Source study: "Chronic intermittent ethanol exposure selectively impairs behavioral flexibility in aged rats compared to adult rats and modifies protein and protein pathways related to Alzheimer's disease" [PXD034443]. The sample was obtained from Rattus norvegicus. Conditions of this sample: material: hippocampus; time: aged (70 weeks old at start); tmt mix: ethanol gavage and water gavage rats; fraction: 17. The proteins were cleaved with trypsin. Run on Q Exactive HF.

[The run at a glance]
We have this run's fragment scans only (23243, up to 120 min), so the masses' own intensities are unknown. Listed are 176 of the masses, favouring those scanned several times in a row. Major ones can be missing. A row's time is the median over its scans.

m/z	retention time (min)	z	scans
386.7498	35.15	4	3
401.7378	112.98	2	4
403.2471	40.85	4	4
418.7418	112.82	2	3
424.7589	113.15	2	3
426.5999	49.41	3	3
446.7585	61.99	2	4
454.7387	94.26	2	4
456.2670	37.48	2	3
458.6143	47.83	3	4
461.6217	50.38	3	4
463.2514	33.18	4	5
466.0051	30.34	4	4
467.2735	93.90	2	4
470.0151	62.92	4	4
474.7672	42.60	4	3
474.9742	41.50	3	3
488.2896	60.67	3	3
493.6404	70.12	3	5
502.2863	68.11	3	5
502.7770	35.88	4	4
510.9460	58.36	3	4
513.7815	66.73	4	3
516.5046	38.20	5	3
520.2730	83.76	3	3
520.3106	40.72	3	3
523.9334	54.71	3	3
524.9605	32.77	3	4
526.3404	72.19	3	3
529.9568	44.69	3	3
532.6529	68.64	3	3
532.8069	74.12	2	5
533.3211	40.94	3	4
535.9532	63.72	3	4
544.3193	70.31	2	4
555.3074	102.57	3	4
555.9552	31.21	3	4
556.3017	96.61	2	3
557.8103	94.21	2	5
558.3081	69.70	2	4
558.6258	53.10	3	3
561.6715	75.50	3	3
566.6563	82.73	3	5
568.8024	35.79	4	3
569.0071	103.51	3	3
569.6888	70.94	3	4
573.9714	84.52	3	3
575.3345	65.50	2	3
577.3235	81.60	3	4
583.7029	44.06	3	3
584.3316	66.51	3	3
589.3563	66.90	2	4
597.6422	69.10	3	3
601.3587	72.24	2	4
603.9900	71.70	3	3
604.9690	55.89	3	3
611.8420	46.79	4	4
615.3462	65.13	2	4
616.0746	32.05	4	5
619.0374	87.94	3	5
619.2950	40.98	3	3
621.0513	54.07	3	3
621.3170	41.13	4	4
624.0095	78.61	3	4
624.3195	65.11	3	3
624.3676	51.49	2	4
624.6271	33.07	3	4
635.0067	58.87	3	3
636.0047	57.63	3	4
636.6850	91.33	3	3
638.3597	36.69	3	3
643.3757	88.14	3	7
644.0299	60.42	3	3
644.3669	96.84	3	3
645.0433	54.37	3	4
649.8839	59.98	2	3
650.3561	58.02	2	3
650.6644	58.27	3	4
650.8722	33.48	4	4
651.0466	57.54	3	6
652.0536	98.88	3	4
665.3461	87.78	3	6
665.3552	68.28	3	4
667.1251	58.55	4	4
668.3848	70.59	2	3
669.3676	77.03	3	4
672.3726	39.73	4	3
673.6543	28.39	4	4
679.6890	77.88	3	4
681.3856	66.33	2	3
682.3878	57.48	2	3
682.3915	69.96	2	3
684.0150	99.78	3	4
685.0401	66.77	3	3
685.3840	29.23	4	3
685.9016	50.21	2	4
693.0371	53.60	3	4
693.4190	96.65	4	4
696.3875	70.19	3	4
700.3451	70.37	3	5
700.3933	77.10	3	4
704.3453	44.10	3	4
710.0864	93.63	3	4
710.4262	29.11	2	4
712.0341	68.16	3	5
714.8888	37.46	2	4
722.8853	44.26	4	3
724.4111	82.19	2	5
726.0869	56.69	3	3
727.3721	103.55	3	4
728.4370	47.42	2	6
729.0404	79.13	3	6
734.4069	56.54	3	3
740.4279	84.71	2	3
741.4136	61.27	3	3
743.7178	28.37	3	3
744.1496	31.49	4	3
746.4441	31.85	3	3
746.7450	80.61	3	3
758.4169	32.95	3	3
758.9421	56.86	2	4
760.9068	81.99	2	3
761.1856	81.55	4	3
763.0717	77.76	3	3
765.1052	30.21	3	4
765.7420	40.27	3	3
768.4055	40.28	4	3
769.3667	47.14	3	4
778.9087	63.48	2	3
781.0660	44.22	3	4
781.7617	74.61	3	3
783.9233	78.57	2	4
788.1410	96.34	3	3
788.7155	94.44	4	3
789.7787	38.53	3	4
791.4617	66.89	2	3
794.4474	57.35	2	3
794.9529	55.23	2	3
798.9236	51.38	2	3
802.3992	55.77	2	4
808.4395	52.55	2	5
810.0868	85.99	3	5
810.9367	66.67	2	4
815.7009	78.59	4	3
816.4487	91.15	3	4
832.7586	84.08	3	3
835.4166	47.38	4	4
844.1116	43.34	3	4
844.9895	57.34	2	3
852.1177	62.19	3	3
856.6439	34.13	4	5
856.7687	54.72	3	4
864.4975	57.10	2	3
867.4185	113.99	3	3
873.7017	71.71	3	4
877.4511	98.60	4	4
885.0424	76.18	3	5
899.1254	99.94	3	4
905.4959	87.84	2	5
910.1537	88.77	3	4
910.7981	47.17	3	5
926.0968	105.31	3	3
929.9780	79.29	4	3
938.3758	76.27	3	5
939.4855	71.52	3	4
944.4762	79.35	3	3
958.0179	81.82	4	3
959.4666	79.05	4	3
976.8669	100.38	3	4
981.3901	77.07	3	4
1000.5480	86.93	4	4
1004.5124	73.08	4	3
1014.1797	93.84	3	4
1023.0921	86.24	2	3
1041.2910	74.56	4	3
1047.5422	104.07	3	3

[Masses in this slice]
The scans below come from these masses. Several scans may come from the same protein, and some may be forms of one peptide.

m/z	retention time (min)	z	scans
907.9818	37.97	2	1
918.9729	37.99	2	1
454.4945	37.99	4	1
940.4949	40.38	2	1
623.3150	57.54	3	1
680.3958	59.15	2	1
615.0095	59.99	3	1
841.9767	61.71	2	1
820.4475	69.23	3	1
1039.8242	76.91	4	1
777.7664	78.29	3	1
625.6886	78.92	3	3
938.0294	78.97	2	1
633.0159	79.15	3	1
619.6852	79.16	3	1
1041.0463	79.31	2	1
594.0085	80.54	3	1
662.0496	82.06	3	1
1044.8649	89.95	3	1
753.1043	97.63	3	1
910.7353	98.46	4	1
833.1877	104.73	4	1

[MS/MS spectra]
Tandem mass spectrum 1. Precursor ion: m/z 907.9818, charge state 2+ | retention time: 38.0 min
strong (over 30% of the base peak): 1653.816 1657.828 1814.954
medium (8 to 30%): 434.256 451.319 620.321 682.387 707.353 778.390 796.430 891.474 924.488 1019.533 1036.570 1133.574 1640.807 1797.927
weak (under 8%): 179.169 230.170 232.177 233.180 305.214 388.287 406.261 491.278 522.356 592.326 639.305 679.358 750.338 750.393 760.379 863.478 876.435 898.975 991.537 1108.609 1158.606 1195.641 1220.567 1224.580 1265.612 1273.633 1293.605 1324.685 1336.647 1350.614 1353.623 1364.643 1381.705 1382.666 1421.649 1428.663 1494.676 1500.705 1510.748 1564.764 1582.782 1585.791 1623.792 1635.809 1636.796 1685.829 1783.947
Plausible peptides: {"(+304.21)-EGESALQNC(+57.02)AK(+304.21)": "99%"}
Source protein: NADH dehydrogenase [ubiquinone] 1 beta subcomplex subunit 10 (Ndufb10, A6HCX0)
Explained peaks:
m/z 1814.954: p
m/z 778.390: b5
m/z 796.430: y4
m/z 891.474: b6
m/z 1019.533: b7
m/z 451.319: y1
m/z 924.488: y5
m/z 434.256: b1
m/z 682.387: y3
m/z 707.353: b4
m/z 620.321: b3
m/z 1133.574: b8
m/z 1381.705: y10
m/z 1195.641: y8
m/z 522.356: y2
m/z 1364.643: b10
m/z 1293.605: b9
m/z 305.214: tag ion
m/z 1108.609: y7
m/z 898.975: p-H2O 2+
m/z 750.393: a5
m/z 863.478: a6
m/z 1265.612: a9
m/z 760.379: b5-H2O
m/z 592.326: a3
m/z 991.537: a7
m/z 491.278: b2
m/z 406.261: a1
m/z 679.358: a4
m/z 1336.647: a10
m/z 1324.685: y9

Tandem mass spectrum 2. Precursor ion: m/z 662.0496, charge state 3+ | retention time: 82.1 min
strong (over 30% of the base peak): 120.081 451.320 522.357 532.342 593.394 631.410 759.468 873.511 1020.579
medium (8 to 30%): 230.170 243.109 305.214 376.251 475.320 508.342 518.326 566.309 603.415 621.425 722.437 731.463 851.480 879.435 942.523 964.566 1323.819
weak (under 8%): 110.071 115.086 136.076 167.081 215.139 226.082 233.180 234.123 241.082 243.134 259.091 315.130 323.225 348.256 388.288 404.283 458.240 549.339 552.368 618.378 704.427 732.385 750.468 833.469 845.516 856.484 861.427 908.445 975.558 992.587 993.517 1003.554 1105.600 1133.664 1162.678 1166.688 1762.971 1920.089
Plausible peptides: {"(+304.21)-AVGVQNFLEEAAK(+304.21)": "99%"}
Source protein: tRNA pseudouridine synthase (Pusl1, A0A8I6A202)
Explained peaks:
m/z 631.410: b4
m/z 873.511: b6
m/z 451.320: y1
m/z 1020.579: b7
m/z 759.468: b5
m/z 522.357: y2
m/z 532.342: b3
m/z 120.081: imm(F)
m/z 593.394: y3
m/z 722.437: y4
m/z 851.480: y5
m/z 475.320: b2
m/z 243.109: internal QN
m/z 305.214: tag ion
m/z 376.251: b1
m/z 603.415: a4
m/z 964.566: y6
m/z 992.587: a7
m/z 243.134: internal LE
m/z 833.469: y5-H2O
m/z 259.091: internal EE
m/z 348.256: a1
m/z 856.484: b6-NH3
m/z 1133.664: b8
m/z 1003.554: b7-NH3
m/z 704.427: y4-H2O
m/z 845.516: a6
m/z 241.082: internal EE-H2O
m/z 215.139: internal LE-CO

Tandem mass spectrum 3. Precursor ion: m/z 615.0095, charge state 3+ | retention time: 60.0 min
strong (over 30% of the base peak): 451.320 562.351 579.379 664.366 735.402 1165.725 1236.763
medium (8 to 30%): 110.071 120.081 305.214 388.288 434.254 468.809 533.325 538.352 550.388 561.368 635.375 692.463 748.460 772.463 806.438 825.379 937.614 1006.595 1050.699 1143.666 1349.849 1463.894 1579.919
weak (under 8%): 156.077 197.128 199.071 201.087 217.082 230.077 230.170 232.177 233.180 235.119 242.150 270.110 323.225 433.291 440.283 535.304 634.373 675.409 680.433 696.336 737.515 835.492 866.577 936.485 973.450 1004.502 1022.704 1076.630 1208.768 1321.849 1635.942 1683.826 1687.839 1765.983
Plausible peptides: {"(+304.21)-EVMAAESELQK(+304.21)": "99%"}
Source protein: Protein DPCD (Dpcd, Q6AYM4)
Explained peaks:
m/z 451.320: y1
m/z 579.379: y2
m/z 735.402: b4
m/z 562.351: y2-NH3
m/z 664.366: b3
m/z 692.463: y3
m/z 806.438: b5
m/z 533.325: b2
m/z 305.214: tag ion
m/z 434.254: b1
m/z 561.368: y2-H2O
m/z 1004.502: b7-H2O

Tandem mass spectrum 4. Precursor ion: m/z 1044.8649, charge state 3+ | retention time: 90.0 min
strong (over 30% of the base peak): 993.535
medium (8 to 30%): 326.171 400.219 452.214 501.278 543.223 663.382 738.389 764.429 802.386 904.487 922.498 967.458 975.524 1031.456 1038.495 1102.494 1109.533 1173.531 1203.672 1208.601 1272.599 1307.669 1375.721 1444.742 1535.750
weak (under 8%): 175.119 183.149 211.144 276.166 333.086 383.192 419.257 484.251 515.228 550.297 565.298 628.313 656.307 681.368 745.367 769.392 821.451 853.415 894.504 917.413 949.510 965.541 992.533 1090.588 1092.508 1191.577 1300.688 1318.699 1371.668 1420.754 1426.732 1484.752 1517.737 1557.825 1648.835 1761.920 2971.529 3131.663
Plausible peptides: {"(+304.21)-NMITGTAPLDGC(+57.02)ILVVAANDGPM(+15.99)PQTR": "99%"}
Source protein: Elongation factor Tu, mitochondrial (Tufm, P85834)
Explained peaks:
m/z 993.535: b7
m/z 975.524: b7-H2O
m/z 738.389: y7-CH4SO
m/z 922.498: b6
m/z 663.382: b3
m/z 1109.533: y11-CH4SO
m/z 802.386: y7
m/z 1208.601: y12-CH4SO
m/z 501.278: y4
m/z 1038.495: y10-CH4SO
m/z 764.429: b4
m/z 1173.531: y11
m/z 326.171: internal PLD
m/z 1272.599: y12
m/z 904.487: b6-H2O
m/z 1102.494: y10
m/z 967.458: y9-CH4SO
m/z 1375.721: b11
m/z 1031.456: y9
m/z 1203.672: b9
m/z 1307.669: y13-CH4SO
m/z 1535.750: b12
m/z 543.223: internal PLDGC(+57.02)
m/z 1318.699: b10
m/z 550.297: b2
m/z 1420.754: y14-CH4SO
m/z 383.192: internal PLDG
m/z 745.367: y6
m/z 656.307: internal PLDGC(+57.02)I
m/z 1371.668: y13
m/z 821.451: b5
m/z 917.413: y8
m/z 853.415: y8-CH4SO
m/z 183.149: internal PL-CO
m/z 1090.588: b8
m/z 175.119: y1
m/z 1648.835: b13
m/z 681.368: y6-CH4SO
m/z 1300.688: b10-H2O
m/z 965.541: a7
m/z 276.166: y2
m/z 1484.752: y14
m/z 1517.737: b12-H2O
m/z 211.144: internal PL
m/z 419.257: b1
m/z 894.504: a6
m/z 1761.920: b14
m/z 333.086: internal DGC(+57.02)
m/z 484.251: y4-NH3

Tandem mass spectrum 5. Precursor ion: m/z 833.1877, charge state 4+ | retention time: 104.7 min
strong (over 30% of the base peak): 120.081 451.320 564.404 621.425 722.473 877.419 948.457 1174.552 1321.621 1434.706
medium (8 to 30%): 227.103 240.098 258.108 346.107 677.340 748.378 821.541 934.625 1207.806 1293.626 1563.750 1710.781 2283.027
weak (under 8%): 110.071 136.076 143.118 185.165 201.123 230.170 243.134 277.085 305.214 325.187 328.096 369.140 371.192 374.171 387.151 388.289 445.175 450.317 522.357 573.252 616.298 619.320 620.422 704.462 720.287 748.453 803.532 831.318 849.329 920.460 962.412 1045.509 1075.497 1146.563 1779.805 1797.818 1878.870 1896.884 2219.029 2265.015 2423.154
Plausible peptides: unknown

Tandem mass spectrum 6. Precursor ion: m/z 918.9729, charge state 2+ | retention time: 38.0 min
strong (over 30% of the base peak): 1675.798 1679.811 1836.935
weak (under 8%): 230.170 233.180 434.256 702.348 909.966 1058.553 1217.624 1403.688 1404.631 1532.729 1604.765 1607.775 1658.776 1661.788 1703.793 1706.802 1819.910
Plausible peptides: not identified

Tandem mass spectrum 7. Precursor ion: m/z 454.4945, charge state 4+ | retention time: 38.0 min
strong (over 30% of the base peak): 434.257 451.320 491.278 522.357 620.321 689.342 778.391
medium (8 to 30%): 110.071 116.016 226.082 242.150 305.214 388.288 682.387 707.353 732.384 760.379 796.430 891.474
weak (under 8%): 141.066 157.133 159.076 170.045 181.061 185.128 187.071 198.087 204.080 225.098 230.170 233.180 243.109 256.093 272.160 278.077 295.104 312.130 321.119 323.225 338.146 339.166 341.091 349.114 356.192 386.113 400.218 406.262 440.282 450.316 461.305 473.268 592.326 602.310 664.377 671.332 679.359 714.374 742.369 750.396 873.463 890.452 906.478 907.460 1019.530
Same neutral mass as scan 1, at another charge and at about the same time. The peaks in common include that scan's b4, b5, b6, b7, y1, y2, y3 and y4.
Plausible peptides: {"(+304.21)-EGESALQNC(+57.02)AK(+304.21)": "99%"}
Source protein: NADH dehydrogenase [ubiquinone] 1 beta subcomplex subunit 10 (Ndufb10, A6HCX0)
Explained peaks:
m/z 451.320: y1
m/z 778.391: b5
m/z 491.278: b2
m/z 522.357: y2
m/z 620.321: b3
m/z 689.342: b4-H2O
m/z 434.257: b1
m/z 760.379: b5-H2O
m/z 707.353: b4
m/z 305.214: tag ion
m/z 682.387: y3
m/z 796.430: y4
m/z 891.474: b6
m/z 242.150: internal LQ
m/z 750.396: a5
m/z 873.463: b6-H2O
m/z 592.326: a3
m/z 187.071: internal GE
m/z 473.268: b2-H2O
m/z 243.109: internal QN
m/z 406.262: a1
m/z 159.076: internal SA
m/z 157.133: internal AL-CO
m/z 679.359: a4
m/z 907.460: y5-NH3
m/z 356.192: internal LQN
m/z 272.160: internal SAL
m/z 1019.530: b7
m/z 602.310: b3-H2O
m/z 400.218: internal SALQ
m/z 141.066: internal SA-H2O
m/z 185.128: internal AL
m/z 664.377: y3-H2O

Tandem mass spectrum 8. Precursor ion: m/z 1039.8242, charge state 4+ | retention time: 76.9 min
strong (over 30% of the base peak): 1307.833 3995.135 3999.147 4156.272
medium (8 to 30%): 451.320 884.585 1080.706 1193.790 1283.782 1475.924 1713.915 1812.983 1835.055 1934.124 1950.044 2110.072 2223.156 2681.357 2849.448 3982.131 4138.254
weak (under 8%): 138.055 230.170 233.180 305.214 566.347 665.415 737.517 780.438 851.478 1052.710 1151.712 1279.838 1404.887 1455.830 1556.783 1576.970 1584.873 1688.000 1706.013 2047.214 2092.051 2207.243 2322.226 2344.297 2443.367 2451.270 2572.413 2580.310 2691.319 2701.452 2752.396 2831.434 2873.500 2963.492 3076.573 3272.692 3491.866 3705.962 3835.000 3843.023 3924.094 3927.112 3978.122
Plausible peptides: {"(+304.21)-K(+304.21)FPVLNPATEEVIC(+57.02)HVEEGDK(+304.21)ADVDK(+304.21)": "50%", "(+304.21)-K(+304.21)FPVINPATEEVIC(+57.02)HVEEGDK(+304.21)ADVDK(+304.21)": "50%"}
Leucine and isoleucine cannot be told apart here.
Source protein: Aldehyde dehydrogenase 1A1 (Aldh1a1, P51647) (or a close relative)
Explained peaks under the best match:
m/z 4156.272: p
m/z 1307.833: b6
m/z 2849.448: y20
m/z 1835.055: b11
m/z 2110.072: y13
m/z 1080.706: b4
m/z 1193.790: b5
m/z 1934.124: b12
m/z 2223.156: y14
m/z 884.585: b2
m/z 1713.915: y10
m/z 1950.044: y12
m/z 1475.924: b8
m/z 1283.782: y6
m/z 451.320: y1
m/z 1812.983: y11
m/z 2681.357: y18
m/z 2963.492: y21
m/z 737.517: b1
m/z 3491.866: b23
m/z 665.415: y3
m/z 2322.226: y15
m/z 1455.830: y8
m/z 1706.013: b10
m/z 1052.710: a4
m/z 3705.962: b25
m/z 1576.970: b9
m/z 2047.214: b13
m/z 2451.270: y16
m/z 2873.500: b20
m/z 2580.310: y17
m/z 1584.873: y9
m/z 3076.573: y22
m/z 2701.452: b18
m/z 2443.367: b16
m/z 1688.000: b10-H2O
m/z 3272.692: y24
m/z 2344.297: b15
m/z 780.438: y4
m/z 1279.838: a6
m/z 1404.887: b7
m/z 2831.434: y20-H2O
m/z 2207.243: b14
m/z 2572.413: b17
m/z 851.478: y5
m/z 305.214: tag ion
m/z 566.347: y2
m/z 2092.051: y13-H2O
m/z 2752.396: y19

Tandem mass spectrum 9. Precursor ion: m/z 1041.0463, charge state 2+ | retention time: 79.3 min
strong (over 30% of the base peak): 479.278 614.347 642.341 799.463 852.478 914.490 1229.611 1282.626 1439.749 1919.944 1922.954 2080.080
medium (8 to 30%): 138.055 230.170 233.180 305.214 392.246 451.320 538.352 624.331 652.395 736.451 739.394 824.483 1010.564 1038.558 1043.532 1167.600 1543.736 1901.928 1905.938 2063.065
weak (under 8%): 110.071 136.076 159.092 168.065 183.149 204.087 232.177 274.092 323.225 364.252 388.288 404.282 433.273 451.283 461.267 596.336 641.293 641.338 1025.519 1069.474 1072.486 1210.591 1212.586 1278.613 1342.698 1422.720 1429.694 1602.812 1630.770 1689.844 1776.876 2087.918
Plausible peptides: {"(+304.21)-SSYPIWEDFNSK(+304.21)": "99%"}
Source protein: MTSS I-BAR domain containing 2 (Mtss2, D4A3S6)
Explained peaks:
m/z 642.341: b3
m/z 1439.749: y9
m/z 852.478: b5
m/z 1282.626: b8
m/z 614.347: a3
m/z 1229.611: y7
m/z 799.463: y4
m/z 479.278: b2
m/z 914.490: y5
m/z 538.352: y2
m/z 451.320: y1
m/z 392.246: b1
m/z 1043.532: y6
m/z 652.395: y3
m/z 305.214: tag ion
m/z 1167.600: b7
m/z 824.483: a5
m/z 624.331: b3-H2O
m/z 1038.558: b6
m/z 739.394: b4
m/z 1543.736: b10
m/z 1010.564: a6
m/z 1429.694: b9
m/z 461.267: b2-H2O
m/z 1602.812: y10
m/z 1689.844: y11
m/z 451.283: a2
m/z 1342.698: y8
m/z 641.293: internal PIWED
m/z 1422.720: y9-NH3
m/z 136.076: imm(Y)
m/z 1212.586: y7-NH3
m/z 364.252: a1
m/z 1630.770: b11
m/z 1025.519: y6-H2O
m/z 159.092: imm(W)

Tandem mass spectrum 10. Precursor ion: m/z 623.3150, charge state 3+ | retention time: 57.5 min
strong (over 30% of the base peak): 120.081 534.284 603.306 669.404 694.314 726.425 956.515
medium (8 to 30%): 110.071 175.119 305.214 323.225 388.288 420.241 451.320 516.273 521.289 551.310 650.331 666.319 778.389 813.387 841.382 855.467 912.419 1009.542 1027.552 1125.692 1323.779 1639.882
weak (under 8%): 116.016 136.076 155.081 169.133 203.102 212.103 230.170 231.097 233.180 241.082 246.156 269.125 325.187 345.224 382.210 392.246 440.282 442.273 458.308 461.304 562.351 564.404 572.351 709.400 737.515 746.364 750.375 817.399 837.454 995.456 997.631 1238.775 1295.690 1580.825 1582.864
Plausible peptides: {"(+304.21)-DNC(+57.02)FATEGPNLVAR": "99%"}
Source protein: Albumin (Alb, P02770)
Explained peaks:
m/z 120.081: imm(F)
m/z 694.314: b3
m/z 726.425: y7
m/z 534.284: b2
m/z 956.515: y9
m/z 669.404: y6
m/z 855.467: y8
m/z 1027.552: y10
m/z 666.319: a3
m/z 305.214: tag ion
m/z 841.382: b4
m/z 420.241: b1
m/z 175.119: y1
m/z 912.419: b5
m/z 1009.542: y10-H2O
m/z 813.387: a4
m/z 516.273: b2-H2O
m/z 246.156: y2
m/z 345.224: y3
m/z 837.454: y8-H2O
m/z 709.400: y7-NH3
m/z 572.351: y5
m/z 458.308: y4
m/z 212.103: internal PN
m/z 392.246: a1
m/z 995.456: b6-H2O
m/z 269.125: internal GPN
m/z 203.102: internal TE-CO
m/z 155.081: internal GP
m/z 325.187: internal PNL
m/z 231.097: internal TE
m/z 382.210: internal GPNL

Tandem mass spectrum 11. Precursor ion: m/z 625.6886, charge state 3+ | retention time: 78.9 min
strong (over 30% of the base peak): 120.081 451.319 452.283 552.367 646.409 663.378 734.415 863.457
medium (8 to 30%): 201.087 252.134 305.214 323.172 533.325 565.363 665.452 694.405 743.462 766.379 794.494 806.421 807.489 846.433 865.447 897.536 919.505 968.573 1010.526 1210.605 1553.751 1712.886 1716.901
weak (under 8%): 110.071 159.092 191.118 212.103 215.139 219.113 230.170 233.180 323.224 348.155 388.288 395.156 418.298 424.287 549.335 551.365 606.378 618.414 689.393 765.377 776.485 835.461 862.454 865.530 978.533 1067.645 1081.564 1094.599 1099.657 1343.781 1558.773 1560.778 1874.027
Plausible peptides: {"(+304.21)-FPNAEFAEITK(+304.21)": "99%"}
Source protein: Albumin (Alb, P02770)
Explained peaks:
m/z 863.457: b5
m/z 552.367: y2
m/z 120.081: imm(F)
m/z 734.415: b4
m/z 452.283: b1
m/z 451.319: y1
m/z 663.378: b3
m/z 665.452: y3
m/z 201.087: internal AE
m/z 1010.526: b6
m/z 794.494: y4
m/z 305.214: tag ion
m/z 1210.605: b8
m/z 846.433: b5-NH3
m/z 835.461: a5
m/z 215.139: internal IT
m/z 865.530: y5
m/z 348.155: internal AEF
m/z 219.113: internal FA
m/z 191.118: internal FA-CO
m/z 212.103: internal PN
m/z 1081.564: b7
m/z 424.287: a1
m/z 549.335: b2
m/z 776.485: y4-H2O
Likely interfering peptide: (+304.21)-IDIPPGAVLENK(+304.21) (3+), giving b2 533.325, y2 565.363, b3 646.409, y3 694.405, b4 743.462, y4 807.489, b6 897.536, b7 968.573, b8 1067.645

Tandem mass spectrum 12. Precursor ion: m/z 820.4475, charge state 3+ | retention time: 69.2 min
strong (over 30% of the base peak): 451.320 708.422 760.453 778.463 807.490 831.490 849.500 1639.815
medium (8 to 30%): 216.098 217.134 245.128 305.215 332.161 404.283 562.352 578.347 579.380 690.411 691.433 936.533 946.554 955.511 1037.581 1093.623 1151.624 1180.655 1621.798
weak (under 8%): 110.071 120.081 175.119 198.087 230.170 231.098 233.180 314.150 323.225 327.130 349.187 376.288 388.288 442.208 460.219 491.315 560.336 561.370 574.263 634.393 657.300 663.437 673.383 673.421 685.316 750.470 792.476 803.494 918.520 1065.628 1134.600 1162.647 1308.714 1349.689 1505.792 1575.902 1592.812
Plausible peptides: {"(+304.21)-VSSLSAPFSQNTEVEQK(+304.21)": "99%"}
Source protein: Ribosomal protein S6 kinase related (Bltp2, F1LSX1)
Explained peaks:
m/z 849.500: b6
m/z 831.490: b6-H2O
m/z 778.463: b5
m/z 708.422: y3
m/z 451.320: y1
m/z 807.490: y4
m/z 760.453: b5-H2O
m/z 579.380: y2
m/z 691.433: b4
m/z 1093.623: b8
m/z 404.283: b1
m/z 936.533: y5
m/z 578.347: b3
m/z 217.134: internal PF-CO
m/z 216.098: internal SQ
m/z 562.352: y2-NH3
m/z 1037.581: y6
m/z 1151.624: y7
m/z 690.411: y3-H2O
m/z 305.215: tag ion
m/z 245.128: internal PF
m/z 1180.655: b9
m/z 332.161: internal PFS
m/z 946.554: b7
m/z 460.219: internal PFSQ
m/z 491.315: b2
m/z 314.150: internal PFS-H2O
m/z 574.263: internal PFSQN
m/z 673.421: b4-H2O
m/z 663.437: a4
m/z 1065.628: a8
m/z 918.520: y5-H2O
m/z 1308.714: b10
m/z 1134.600: y7-NH3
m/z 120.081: imm(F)
m/z 560.336: b3-H2O
m/z 1505.792: b12-H2O
m/z 561.370: y2-H2O
m/z 1592.812: y11-H2O
m/z 1162.647: b9-H2O
m/z 750.470: a5
m/z 1349.689: y9-NH3
m/z 376.288: a1
m/z 231.098: internal TE
m/z 198.087: internal SQ-H2O

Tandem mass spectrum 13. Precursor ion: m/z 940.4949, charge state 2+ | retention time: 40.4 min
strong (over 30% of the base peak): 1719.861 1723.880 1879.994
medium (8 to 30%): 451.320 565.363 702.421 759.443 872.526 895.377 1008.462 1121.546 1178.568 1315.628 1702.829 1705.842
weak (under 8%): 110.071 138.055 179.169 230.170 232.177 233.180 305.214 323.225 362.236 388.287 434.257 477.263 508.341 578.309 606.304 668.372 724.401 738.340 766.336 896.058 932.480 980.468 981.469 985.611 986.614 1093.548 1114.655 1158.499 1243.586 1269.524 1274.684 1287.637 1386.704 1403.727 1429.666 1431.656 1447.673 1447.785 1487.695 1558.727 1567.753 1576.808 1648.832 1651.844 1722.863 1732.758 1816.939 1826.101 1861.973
Plausible peptides: {"(+304.21)-GDEC(+57.02)ELLGHNK(+304.21)": "99%"}
Source protein: Elongation factor Tu, mitochondrial (Tufm, P85834)
Explained peaks:
m/z 759.443: y4
m/z 1008.462: b6
m/z 895.377: b5
m/z 1121.546: b7
m/z 565.363: y2
m/z 1178.568: b8
m/z 702.421: y3
m/z 872.526: y5
m/z 451.320: y1
m/z 1315.628: b9
m/z 305.214: tag ion
m/z 477.263: b2
m/z 1429.666: b10
m/z 1403.727: y9
m/z 1287.637: a9
m/z 766.336: b4
m/z 606.304: b3
m/z 1274.684: y8
m/z 1114.655: y7
m/z 981.469: a6 iso1
m/z 985.611: y6
m/z 110.071: imm(H)
m/z 1093.548: a7
m/z 980.468: a6
m/z 738.340: a4
m/z 362.236: b1
m/z 578.309: a3
m/z 1386.704: y9-NH3

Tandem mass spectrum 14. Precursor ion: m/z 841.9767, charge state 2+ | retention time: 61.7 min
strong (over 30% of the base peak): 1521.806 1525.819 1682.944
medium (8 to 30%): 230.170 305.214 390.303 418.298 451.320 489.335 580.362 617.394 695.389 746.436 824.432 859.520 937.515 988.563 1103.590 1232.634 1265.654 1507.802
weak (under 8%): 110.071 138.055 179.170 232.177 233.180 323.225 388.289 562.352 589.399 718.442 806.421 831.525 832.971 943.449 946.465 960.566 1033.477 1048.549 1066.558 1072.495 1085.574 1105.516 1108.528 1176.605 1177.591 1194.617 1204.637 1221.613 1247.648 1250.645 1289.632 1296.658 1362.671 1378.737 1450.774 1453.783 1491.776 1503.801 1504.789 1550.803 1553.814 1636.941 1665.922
Plausible peptides: {"(+304.21)-LAQELEDEK(+304.21)": "99%"}
Source protein: Phosphoacetylglucosamine mutase (Pgm3, A6I1U8)
Explained peaks:
m/z 1682.944: p
m/z 418.298: b1
m/z 1103.590: b7
m/z 746.436: b4
m/z 580.362: y2
m/z 1265.654: y8
m/z 489.335: b2
m/z 988.563: b6
m/z 305.214: tag ion
m/z 451.320: y1
m/z 824.432: y4
m/z 695.389: y3
m/z 937.515: y5
m/z 859.520: b5
m/z 617.394: b3
m/z 1232.634: b8
m/z 390.303: a1
m/z 1066.558: y6
m/z 1194.617: y7
m/z 832.971: p-H2O 2+
m/z 718.442: a4
m/z 1177.591: y7-NH3
m/z 562.352: y2-H2O
m/z 1048.549: y6-H2O
m/z 1176.605: y7-H2O
m/z 589.399: a3
m/z 831.525: a5
m/z 1085.574: b7-H2O
m/z 960.566: a6
m/z 1247.648: y8-H2O
m/z 1204.637: a8
m/z 806.421: y4-H2O

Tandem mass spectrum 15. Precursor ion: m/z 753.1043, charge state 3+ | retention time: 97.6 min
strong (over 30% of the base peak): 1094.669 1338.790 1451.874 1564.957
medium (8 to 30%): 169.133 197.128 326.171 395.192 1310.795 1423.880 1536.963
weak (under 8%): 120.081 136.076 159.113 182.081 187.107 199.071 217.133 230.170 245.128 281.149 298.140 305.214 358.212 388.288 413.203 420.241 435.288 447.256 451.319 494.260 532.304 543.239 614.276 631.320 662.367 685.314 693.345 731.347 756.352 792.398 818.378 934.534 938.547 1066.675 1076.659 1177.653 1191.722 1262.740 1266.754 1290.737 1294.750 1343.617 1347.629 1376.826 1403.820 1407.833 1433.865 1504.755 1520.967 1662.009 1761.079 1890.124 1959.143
Plausible peptides: {"(+304.21)-DLEK(+304.21)PFLLPVESVY": "99%"}
Source protein: Elongation factor Tu, mitochondrial (Tufm, P85834)
Explained peaks:
m/z 1451.874: b7
m/z 1564.957: b8
m/z 1094.669: b4
m/z 1338.790: b6
m/z 1423.880: a7
m/z 169.133: internal PV-CO
m/z 1536.963: a8
m/z 197.128: internal PV
m/z 1310.795: a6
m/z 326.171: internal PVE
m/z 1959.143: b12-H2O
m/z 662.367: b3
m/z 159.113: internal SV-CO
m/z 413.203: internal PVES
m/z 420.241: b1
m/z 182.081: y1
m/z 1761.079: b10
m/z 1191.722: b5
m/z 136.076: imm(Y)
m/z 217.133: internal PF-CO
m/z 358.212: internal PFL
m/z 1066.675: a4
m/z 245.128: internal PF
m/z 1076.659: b4-H2O
m/z 281.149: y2
m/z 1890.124: b11
m/z 693.345: y6
m/z 187.107: internal SV
m/z 305.214: tag ion
m/z 1662.009: b9
m/z 120.081: imm(F)
m/z 1433.865: b7-H2O

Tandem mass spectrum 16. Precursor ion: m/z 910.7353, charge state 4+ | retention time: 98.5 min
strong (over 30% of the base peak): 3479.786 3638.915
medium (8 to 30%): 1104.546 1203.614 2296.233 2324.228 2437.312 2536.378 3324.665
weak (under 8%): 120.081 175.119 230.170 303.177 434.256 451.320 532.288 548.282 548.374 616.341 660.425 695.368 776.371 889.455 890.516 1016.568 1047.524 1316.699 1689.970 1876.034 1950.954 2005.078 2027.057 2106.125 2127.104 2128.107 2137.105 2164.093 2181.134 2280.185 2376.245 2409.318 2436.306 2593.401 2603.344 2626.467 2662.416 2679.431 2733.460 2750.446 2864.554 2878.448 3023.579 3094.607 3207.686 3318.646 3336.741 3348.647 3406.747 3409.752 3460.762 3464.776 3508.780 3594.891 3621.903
Plausible peptides: {"(+304.21)-ELLTEFGYK(+304.21)GEETPVIVGSALC(+57.02)ALEQR, carrying a sodium ion in place of a proton (+21.982 Da) at an undetermined site": "90%"}
Source protein: Elongation factor Tu, mitochondrial (Tufm, P85834)
Explained peaks:
m/z 2324.228: b15
m/z 2437.312: b16
m/z 1104.546: y10
m/z 1203.614: y11
m/z 2296.233: a15
m/z 2536.378: b17
m/z 776.371: y6
m/z 303.177: y2
m/z 2593.401: b18
m/z 889.455: y7
m/z 1950.954: y18
m/z 2603.344: y21
m/z 1047.524: y9
m/z 120.081: imm(F)
m/z 1316.699: y12
m/z 2128.107: b13
m/z 1689.970: b9
m/z 175.119: y1
m/z 890.516: b5
m/z 2864.554: b21
m/z 2027.057: b12
m/z 2733.460: b20-H2O
m/z 616.341: y5
m/z 434.256: b1
m/z 660.425: b3
m/z 2409.318: a16
m/z 1876.034: b11
m/z 2662.416: b19-H2O

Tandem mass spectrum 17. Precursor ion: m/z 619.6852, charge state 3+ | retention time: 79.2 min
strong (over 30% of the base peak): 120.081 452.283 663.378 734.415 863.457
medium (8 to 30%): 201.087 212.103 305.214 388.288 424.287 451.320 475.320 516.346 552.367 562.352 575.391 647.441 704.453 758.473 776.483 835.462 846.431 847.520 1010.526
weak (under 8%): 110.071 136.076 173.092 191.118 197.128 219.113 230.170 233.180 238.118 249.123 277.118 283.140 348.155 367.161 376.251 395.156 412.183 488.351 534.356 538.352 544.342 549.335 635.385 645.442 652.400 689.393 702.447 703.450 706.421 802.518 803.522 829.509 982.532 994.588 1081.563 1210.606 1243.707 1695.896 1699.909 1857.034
Compared with scan 11, this peptide measures about 18.01 Da lighter. Shared peaks include that scan's b2, b3, b4, b5, b6, b7, b8 and y1. Moved by the same mass: that scan's y2 to 534.356, y3 to 647.441, y4 to 776.483, y5 to 847.520.
Plausible peptides: {"(+304.21)-FPNAEFAEIT(-18.01)K(+304.21)": "75%", "none of these": "25%"}
Source protein: Albumin (Alb, P02770), if the peptide is right
Explained peaks:
m/z 120.081: imm(F)
m/z 863.457: b5
m/z 452.283: b1
m/z 663.378: b3
m/z 734.415: b4
m/z 776.483: y4
m/z 305.214: tag ion
m/z 647.441: y3
m/z 451.320: y1
m/z 847.520: y5
m/z 516.346: y2-H2O
m/z 758.473: y4-H2O
m/z 846.431: b5-NH3
m/z 201.087: internal AE
m/z 424.287: a1
m/z 835.462: a5
m/z 212.103: internal PN
m/z 1010.526: b6
m/z 191.118: internal FA-CO
m/z 549.335: b2
m/z 706.421: a4
m/z 994.588: y6
m/z 219.113: internal FA
m/z 829.509: y5-H2O
m/z 534.356: y2
m/z 1081.563: b7
m/z 197.128: internal IT(-18.01)
m/z 277.118: internal EF
m/z 173.092: internal AE-CO
m/z 412.183: internal PNAE
m/z 283.140: internal PNA
m/z 348.155: internal AEF
m/z 635.385: a3
m/z 1210.606: b8
m/z 1857.034: p
m/z 249.123: internal EF-CO
m/z 982.532: a6

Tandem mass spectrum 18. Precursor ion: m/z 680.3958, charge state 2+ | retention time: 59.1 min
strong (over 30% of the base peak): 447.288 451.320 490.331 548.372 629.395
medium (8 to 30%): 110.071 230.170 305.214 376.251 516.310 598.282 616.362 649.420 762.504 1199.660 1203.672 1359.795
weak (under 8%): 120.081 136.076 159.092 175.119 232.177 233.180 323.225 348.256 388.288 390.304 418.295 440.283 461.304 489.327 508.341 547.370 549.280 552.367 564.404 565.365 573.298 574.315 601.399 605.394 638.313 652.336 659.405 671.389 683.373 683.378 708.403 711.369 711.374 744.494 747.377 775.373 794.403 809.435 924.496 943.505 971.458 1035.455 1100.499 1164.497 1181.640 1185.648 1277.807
Plausible peptides: {"(+304.21)-AAC(+47.98)LTPK(+304.21)": "90%"}
Source protein: Albumin (Alb, P02770)
Explained peaks:
m/z 548.372: y2
m/z 447.288: b2
m/z 451.320: y1
m/z 649.420: y3
m/z 376.251: b1
m/z 305.214: tag ion
m/z 598.282: b3
m/z 762.504: y4
m/z 348.256: a1
m/z 744.494: y4-H2O
m/z 794.403: b5-H2O
m/z 711.369: b4
m/z 683.373: a4
m/z 671.389: p-H2O 2+

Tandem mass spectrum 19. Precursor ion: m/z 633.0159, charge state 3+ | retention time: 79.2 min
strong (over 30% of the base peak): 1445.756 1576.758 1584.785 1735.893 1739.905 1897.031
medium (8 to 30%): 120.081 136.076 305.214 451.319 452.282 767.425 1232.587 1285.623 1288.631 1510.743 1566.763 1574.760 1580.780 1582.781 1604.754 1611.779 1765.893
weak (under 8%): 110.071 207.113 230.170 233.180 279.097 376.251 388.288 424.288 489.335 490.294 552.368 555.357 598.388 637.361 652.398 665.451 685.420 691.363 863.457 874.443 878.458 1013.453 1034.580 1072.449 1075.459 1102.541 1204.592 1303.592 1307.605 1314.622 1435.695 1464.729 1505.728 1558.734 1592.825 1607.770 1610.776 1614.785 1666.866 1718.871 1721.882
Plausible peptides: {"(+304.21)-FPNAEFAEITK(+304.21) + a sodium ion in place of a proton (+21.982 Da) (site open)": "40%", "none of these": "60%"}
Source protein: Albumin (Alb, P02770), if the peptide is right
Explained peaks:
m/z 1897.031: p
m/z 1445.756: y10
m/z 452.282: b1
m/z 451.319: y1
m/z 120.081: imm(F)
m/z 305.214: tag ion
m/z 1232.587: b8
m/z 1034.580: y6
m/z 424.288: a1
m/z 1204.592: a8
m/z 552.368: y2
m/z 863.457: b5
m/z 665.451: y3

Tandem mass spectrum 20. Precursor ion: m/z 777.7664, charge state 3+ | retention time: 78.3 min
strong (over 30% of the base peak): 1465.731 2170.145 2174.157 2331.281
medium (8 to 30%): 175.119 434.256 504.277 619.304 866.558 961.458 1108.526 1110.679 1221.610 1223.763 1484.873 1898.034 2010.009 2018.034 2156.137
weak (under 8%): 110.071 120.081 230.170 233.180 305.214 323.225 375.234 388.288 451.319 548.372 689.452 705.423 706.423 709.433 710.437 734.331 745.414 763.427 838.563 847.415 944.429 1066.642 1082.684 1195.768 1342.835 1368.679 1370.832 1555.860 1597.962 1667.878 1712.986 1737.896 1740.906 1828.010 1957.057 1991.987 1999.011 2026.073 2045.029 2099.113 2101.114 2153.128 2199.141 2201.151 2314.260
Plausible peptides: {"(+304.21)-EK(+304.21)PFLFNLDDESIR": "99%"}
Source protein: RCG43087, isoform CRA_a (Plekha2, A6IW22)
Explained peaks:
m/z 2331.281: p
m/z 1465.731: y12
m/z 504.277: y4
m/z 619.304: y5
m/z 1108.526: y9
m/z 1223.763: b5
m/z 175.119: y1
m/z 866.558: b2
m/z 961.458: y8
m/z 1898.034: y13
m/z 1484.873: b7
m/z 1110.679: b4
m/z 434.256: b1
m/z 1221.610: y10
m/z 1370.832: b6
m/z 1828.010: b10
m/z 375.234: y3
m/z 2026.073: b12-H2O
m/z 305.214: tag ion
m/z 847.415: y7
m/z 120.081: imm(F)
m/z 1082.684: a4
m/z 1712.986: b9
m/z 734.331: y6
m/z 1195.768: a5
m/z 838.563: a2
m/z 1368.679: y11
m/z 1957.057: b11
m/z 944.429: y8-NH3
m/z 1597.962: b8
m/z 1342.835: a6

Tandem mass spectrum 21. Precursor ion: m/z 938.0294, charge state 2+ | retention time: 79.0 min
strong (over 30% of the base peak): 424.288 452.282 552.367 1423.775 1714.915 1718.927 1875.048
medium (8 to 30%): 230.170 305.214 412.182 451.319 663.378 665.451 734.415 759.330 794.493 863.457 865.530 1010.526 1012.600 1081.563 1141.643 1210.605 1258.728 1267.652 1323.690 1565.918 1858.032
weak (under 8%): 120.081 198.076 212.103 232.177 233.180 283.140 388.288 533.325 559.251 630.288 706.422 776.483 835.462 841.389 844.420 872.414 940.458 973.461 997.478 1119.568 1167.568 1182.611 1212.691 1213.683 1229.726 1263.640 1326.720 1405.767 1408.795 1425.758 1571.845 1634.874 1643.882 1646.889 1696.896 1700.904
The same neutral mass as scan 11, in a different charge state and at about the same time. Shared peaks include scan 11's b6, b7, b8, y1, y2, y3, y4 and y5.
Plausible peptides: {"(+304.21)-FPNAEFAEITK(+304.21)": "99%"}
Source protein: Albumin (Alb, P02770)
Explained peaks:
m/z 452.282: b1
m/z 1875.048: p
m/z 1423.775: y10
m/z 424.288: a1
m/z 552.367: y2
m/z 1210.605: b8
m/z 863.457: b5
m/z 665.451: y3
m/z 305.214: tag ion
m/z 451.319: y1
m/z 865.530: y5
m/z 1012.600: y6
m/z 794.493: y4
m/z 1010.526: b6
m/z 1323.690: b9
m/z 1081.563: b7
m/z 734.415: b4
m/z 1141.643: y7
m/z 663.378: b3
m/z 412.182: internal PNAE
m/z 1405.767: y10-H2O
m/z 283.140: internal PNA
m/z 630.288: internal PNAEFA
m/z 559.251: internal PNAEF
m/z 212.103: internal PN
m/z 706.422: a4
m/z 1326.720: y9
m/z 776.483: y4-H2O
m/z 120.081: imm(F)
m/z 1182.611: a8
m/z 835.462: a5

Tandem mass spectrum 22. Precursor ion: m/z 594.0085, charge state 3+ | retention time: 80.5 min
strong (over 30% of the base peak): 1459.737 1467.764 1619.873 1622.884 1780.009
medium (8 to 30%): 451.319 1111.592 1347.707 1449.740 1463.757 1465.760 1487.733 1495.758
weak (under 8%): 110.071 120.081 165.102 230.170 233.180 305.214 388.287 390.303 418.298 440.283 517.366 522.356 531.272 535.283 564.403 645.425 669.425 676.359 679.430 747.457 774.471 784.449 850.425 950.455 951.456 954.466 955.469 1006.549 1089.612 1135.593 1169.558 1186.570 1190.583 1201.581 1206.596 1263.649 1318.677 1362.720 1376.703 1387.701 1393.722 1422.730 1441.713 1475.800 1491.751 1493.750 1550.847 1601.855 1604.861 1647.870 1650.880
Plausible peptides: {"(+304.21)-LVQEVTDFAK(+304.21) and a sodium ion in place of a proton (+21.982 Da), position not fixed by the fragments": "40%", "none of these": "60%"}
Source protein: Albumin (Alb, P02770), if the peptide is right
Explained peaks:
m/z 1780.009: p
m/z 1111.592: b7
m/z 451.319: y1
m/z 1006.549: y6
m/z 669.425: y3
m/z 418.298: b1
m/z 1362.720: y9
m/z 120.081: imm(F)
m/z 522.356: y2
m/z 305.214: tag ion
m/z 774.471: b4
m/z 517.366: b2
m/z 1263.649: y8
m/z 390.303: a1
m/z 645.425: b3
m/z 1135.593: y7

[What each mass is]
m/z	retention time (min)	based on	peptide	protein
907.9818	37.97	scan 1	(+304.21)-EGESALQNC(+57.02)AK(+304.21)	Ndufb10
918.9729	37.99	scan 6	unknown	-
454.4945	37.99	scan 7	(+304.21)-EGESALQNC(+57.02)AK(+304.21)	Ndufb10
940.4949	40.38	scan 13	(+304.21)-GDEC(+57.02)ELLGHNK(+304.21)	Tufm
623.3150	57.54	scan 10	(+304.21)-DNC(+57.02)FATEGPNLVAR	Alb
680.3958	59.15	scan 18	(+304.21)-AAC(+47.98)LTPK(+304.21)	Alb
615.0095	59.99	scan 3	(+304.21)-EVMAAESELQK(+304.21)	Dpcd
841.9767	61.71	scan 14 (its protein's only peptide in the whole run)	(+304.21)-LAQELEDEK(+304.21)	Pgm3 (rests on one peptide)
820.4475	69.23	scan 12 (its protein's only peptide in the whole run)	(+304.21)-VSSLSAPFSQNTEVEQK(+304.21)	Bltp2 (rests on one peptide)
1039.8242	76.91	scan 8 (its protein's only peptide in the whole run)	(+304.21)-K(+304.21)FPVLNPATEEVIC(+57.02)HVEEGDK(+304.21)ADVDK(+304.21) (I or L uncertain)	Aldh1a1 (or a close relative) (rests on one peptide)
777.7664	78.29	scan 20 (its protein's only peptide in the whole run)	(+304.21)-EK(+304.21)PFLFNLDDESIR	Plekha2 (rests on one peptide)
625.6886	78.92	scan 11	(+304.21)-FPNAEFAEITK(+304.21)	Alb
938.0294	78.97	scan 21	(+304.21)-FPNAEFAEITK(+304.21)	Alb
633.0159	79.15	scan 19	(+304.21)-FPNAEFAEITK(+304.21) with a sodium ion in place of a proton (+21.982 Da); the site is not settled (only a guess)	Alb, if the peptide is right
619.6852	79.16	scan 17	(+304.21)-FPNAEFAEIT(-18.01)K(+304.21) (uncertain)	Alb, if the peptide is right
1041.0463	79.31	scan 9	(+304.21)-SSYPIWEDFNSK(+304.21)	Mtss2
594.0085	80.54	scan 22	(+304.21)-LVQEVTDFAK(+304.21) + a sodium ion in place of a proton (+21.982 Da) (site open) (only a guess)	Alb, if the peptide is right
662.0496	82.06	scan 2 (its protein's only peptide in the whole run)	(+304.21)-AVGVQNFLEEAAK(+304.21)	Pusl1 (rests on one peptide)
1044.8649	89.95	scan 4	(+304.21)-NMITGTAPLDGC(+57.02)ILVVAANDGPM(+15.99)PQTR	Tufm
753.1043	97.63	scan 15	(+304.21)-DLEK(+304.21)PFLLPVESVY	Tufm
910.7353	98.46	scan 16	(+304.21)-ELLTEFGYK(+304.21)GEETPVIVGSALC(+57.02)ALEQR with a sodium ion in place of a proton (+21.982 Da) (unlocalised)	Tufm
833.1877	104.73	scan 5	unknown	-

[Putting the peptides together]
- Scans 4, 13, 15 and 16: 4 peptides of Elongation factor Tu, mitochondrial (Tufm, P85834). These scans cover residues 136-162, 201-227, 253-266 and 287-297 of its 452 residues.
- Scans 10, 11, 18 and 21: 3 peptides of Albumin (Alb, P02770). These scans cover residues 199-205, 247-257 and 589-602 of its 608 residues. Scans 17, 19 and 22 may belong here too.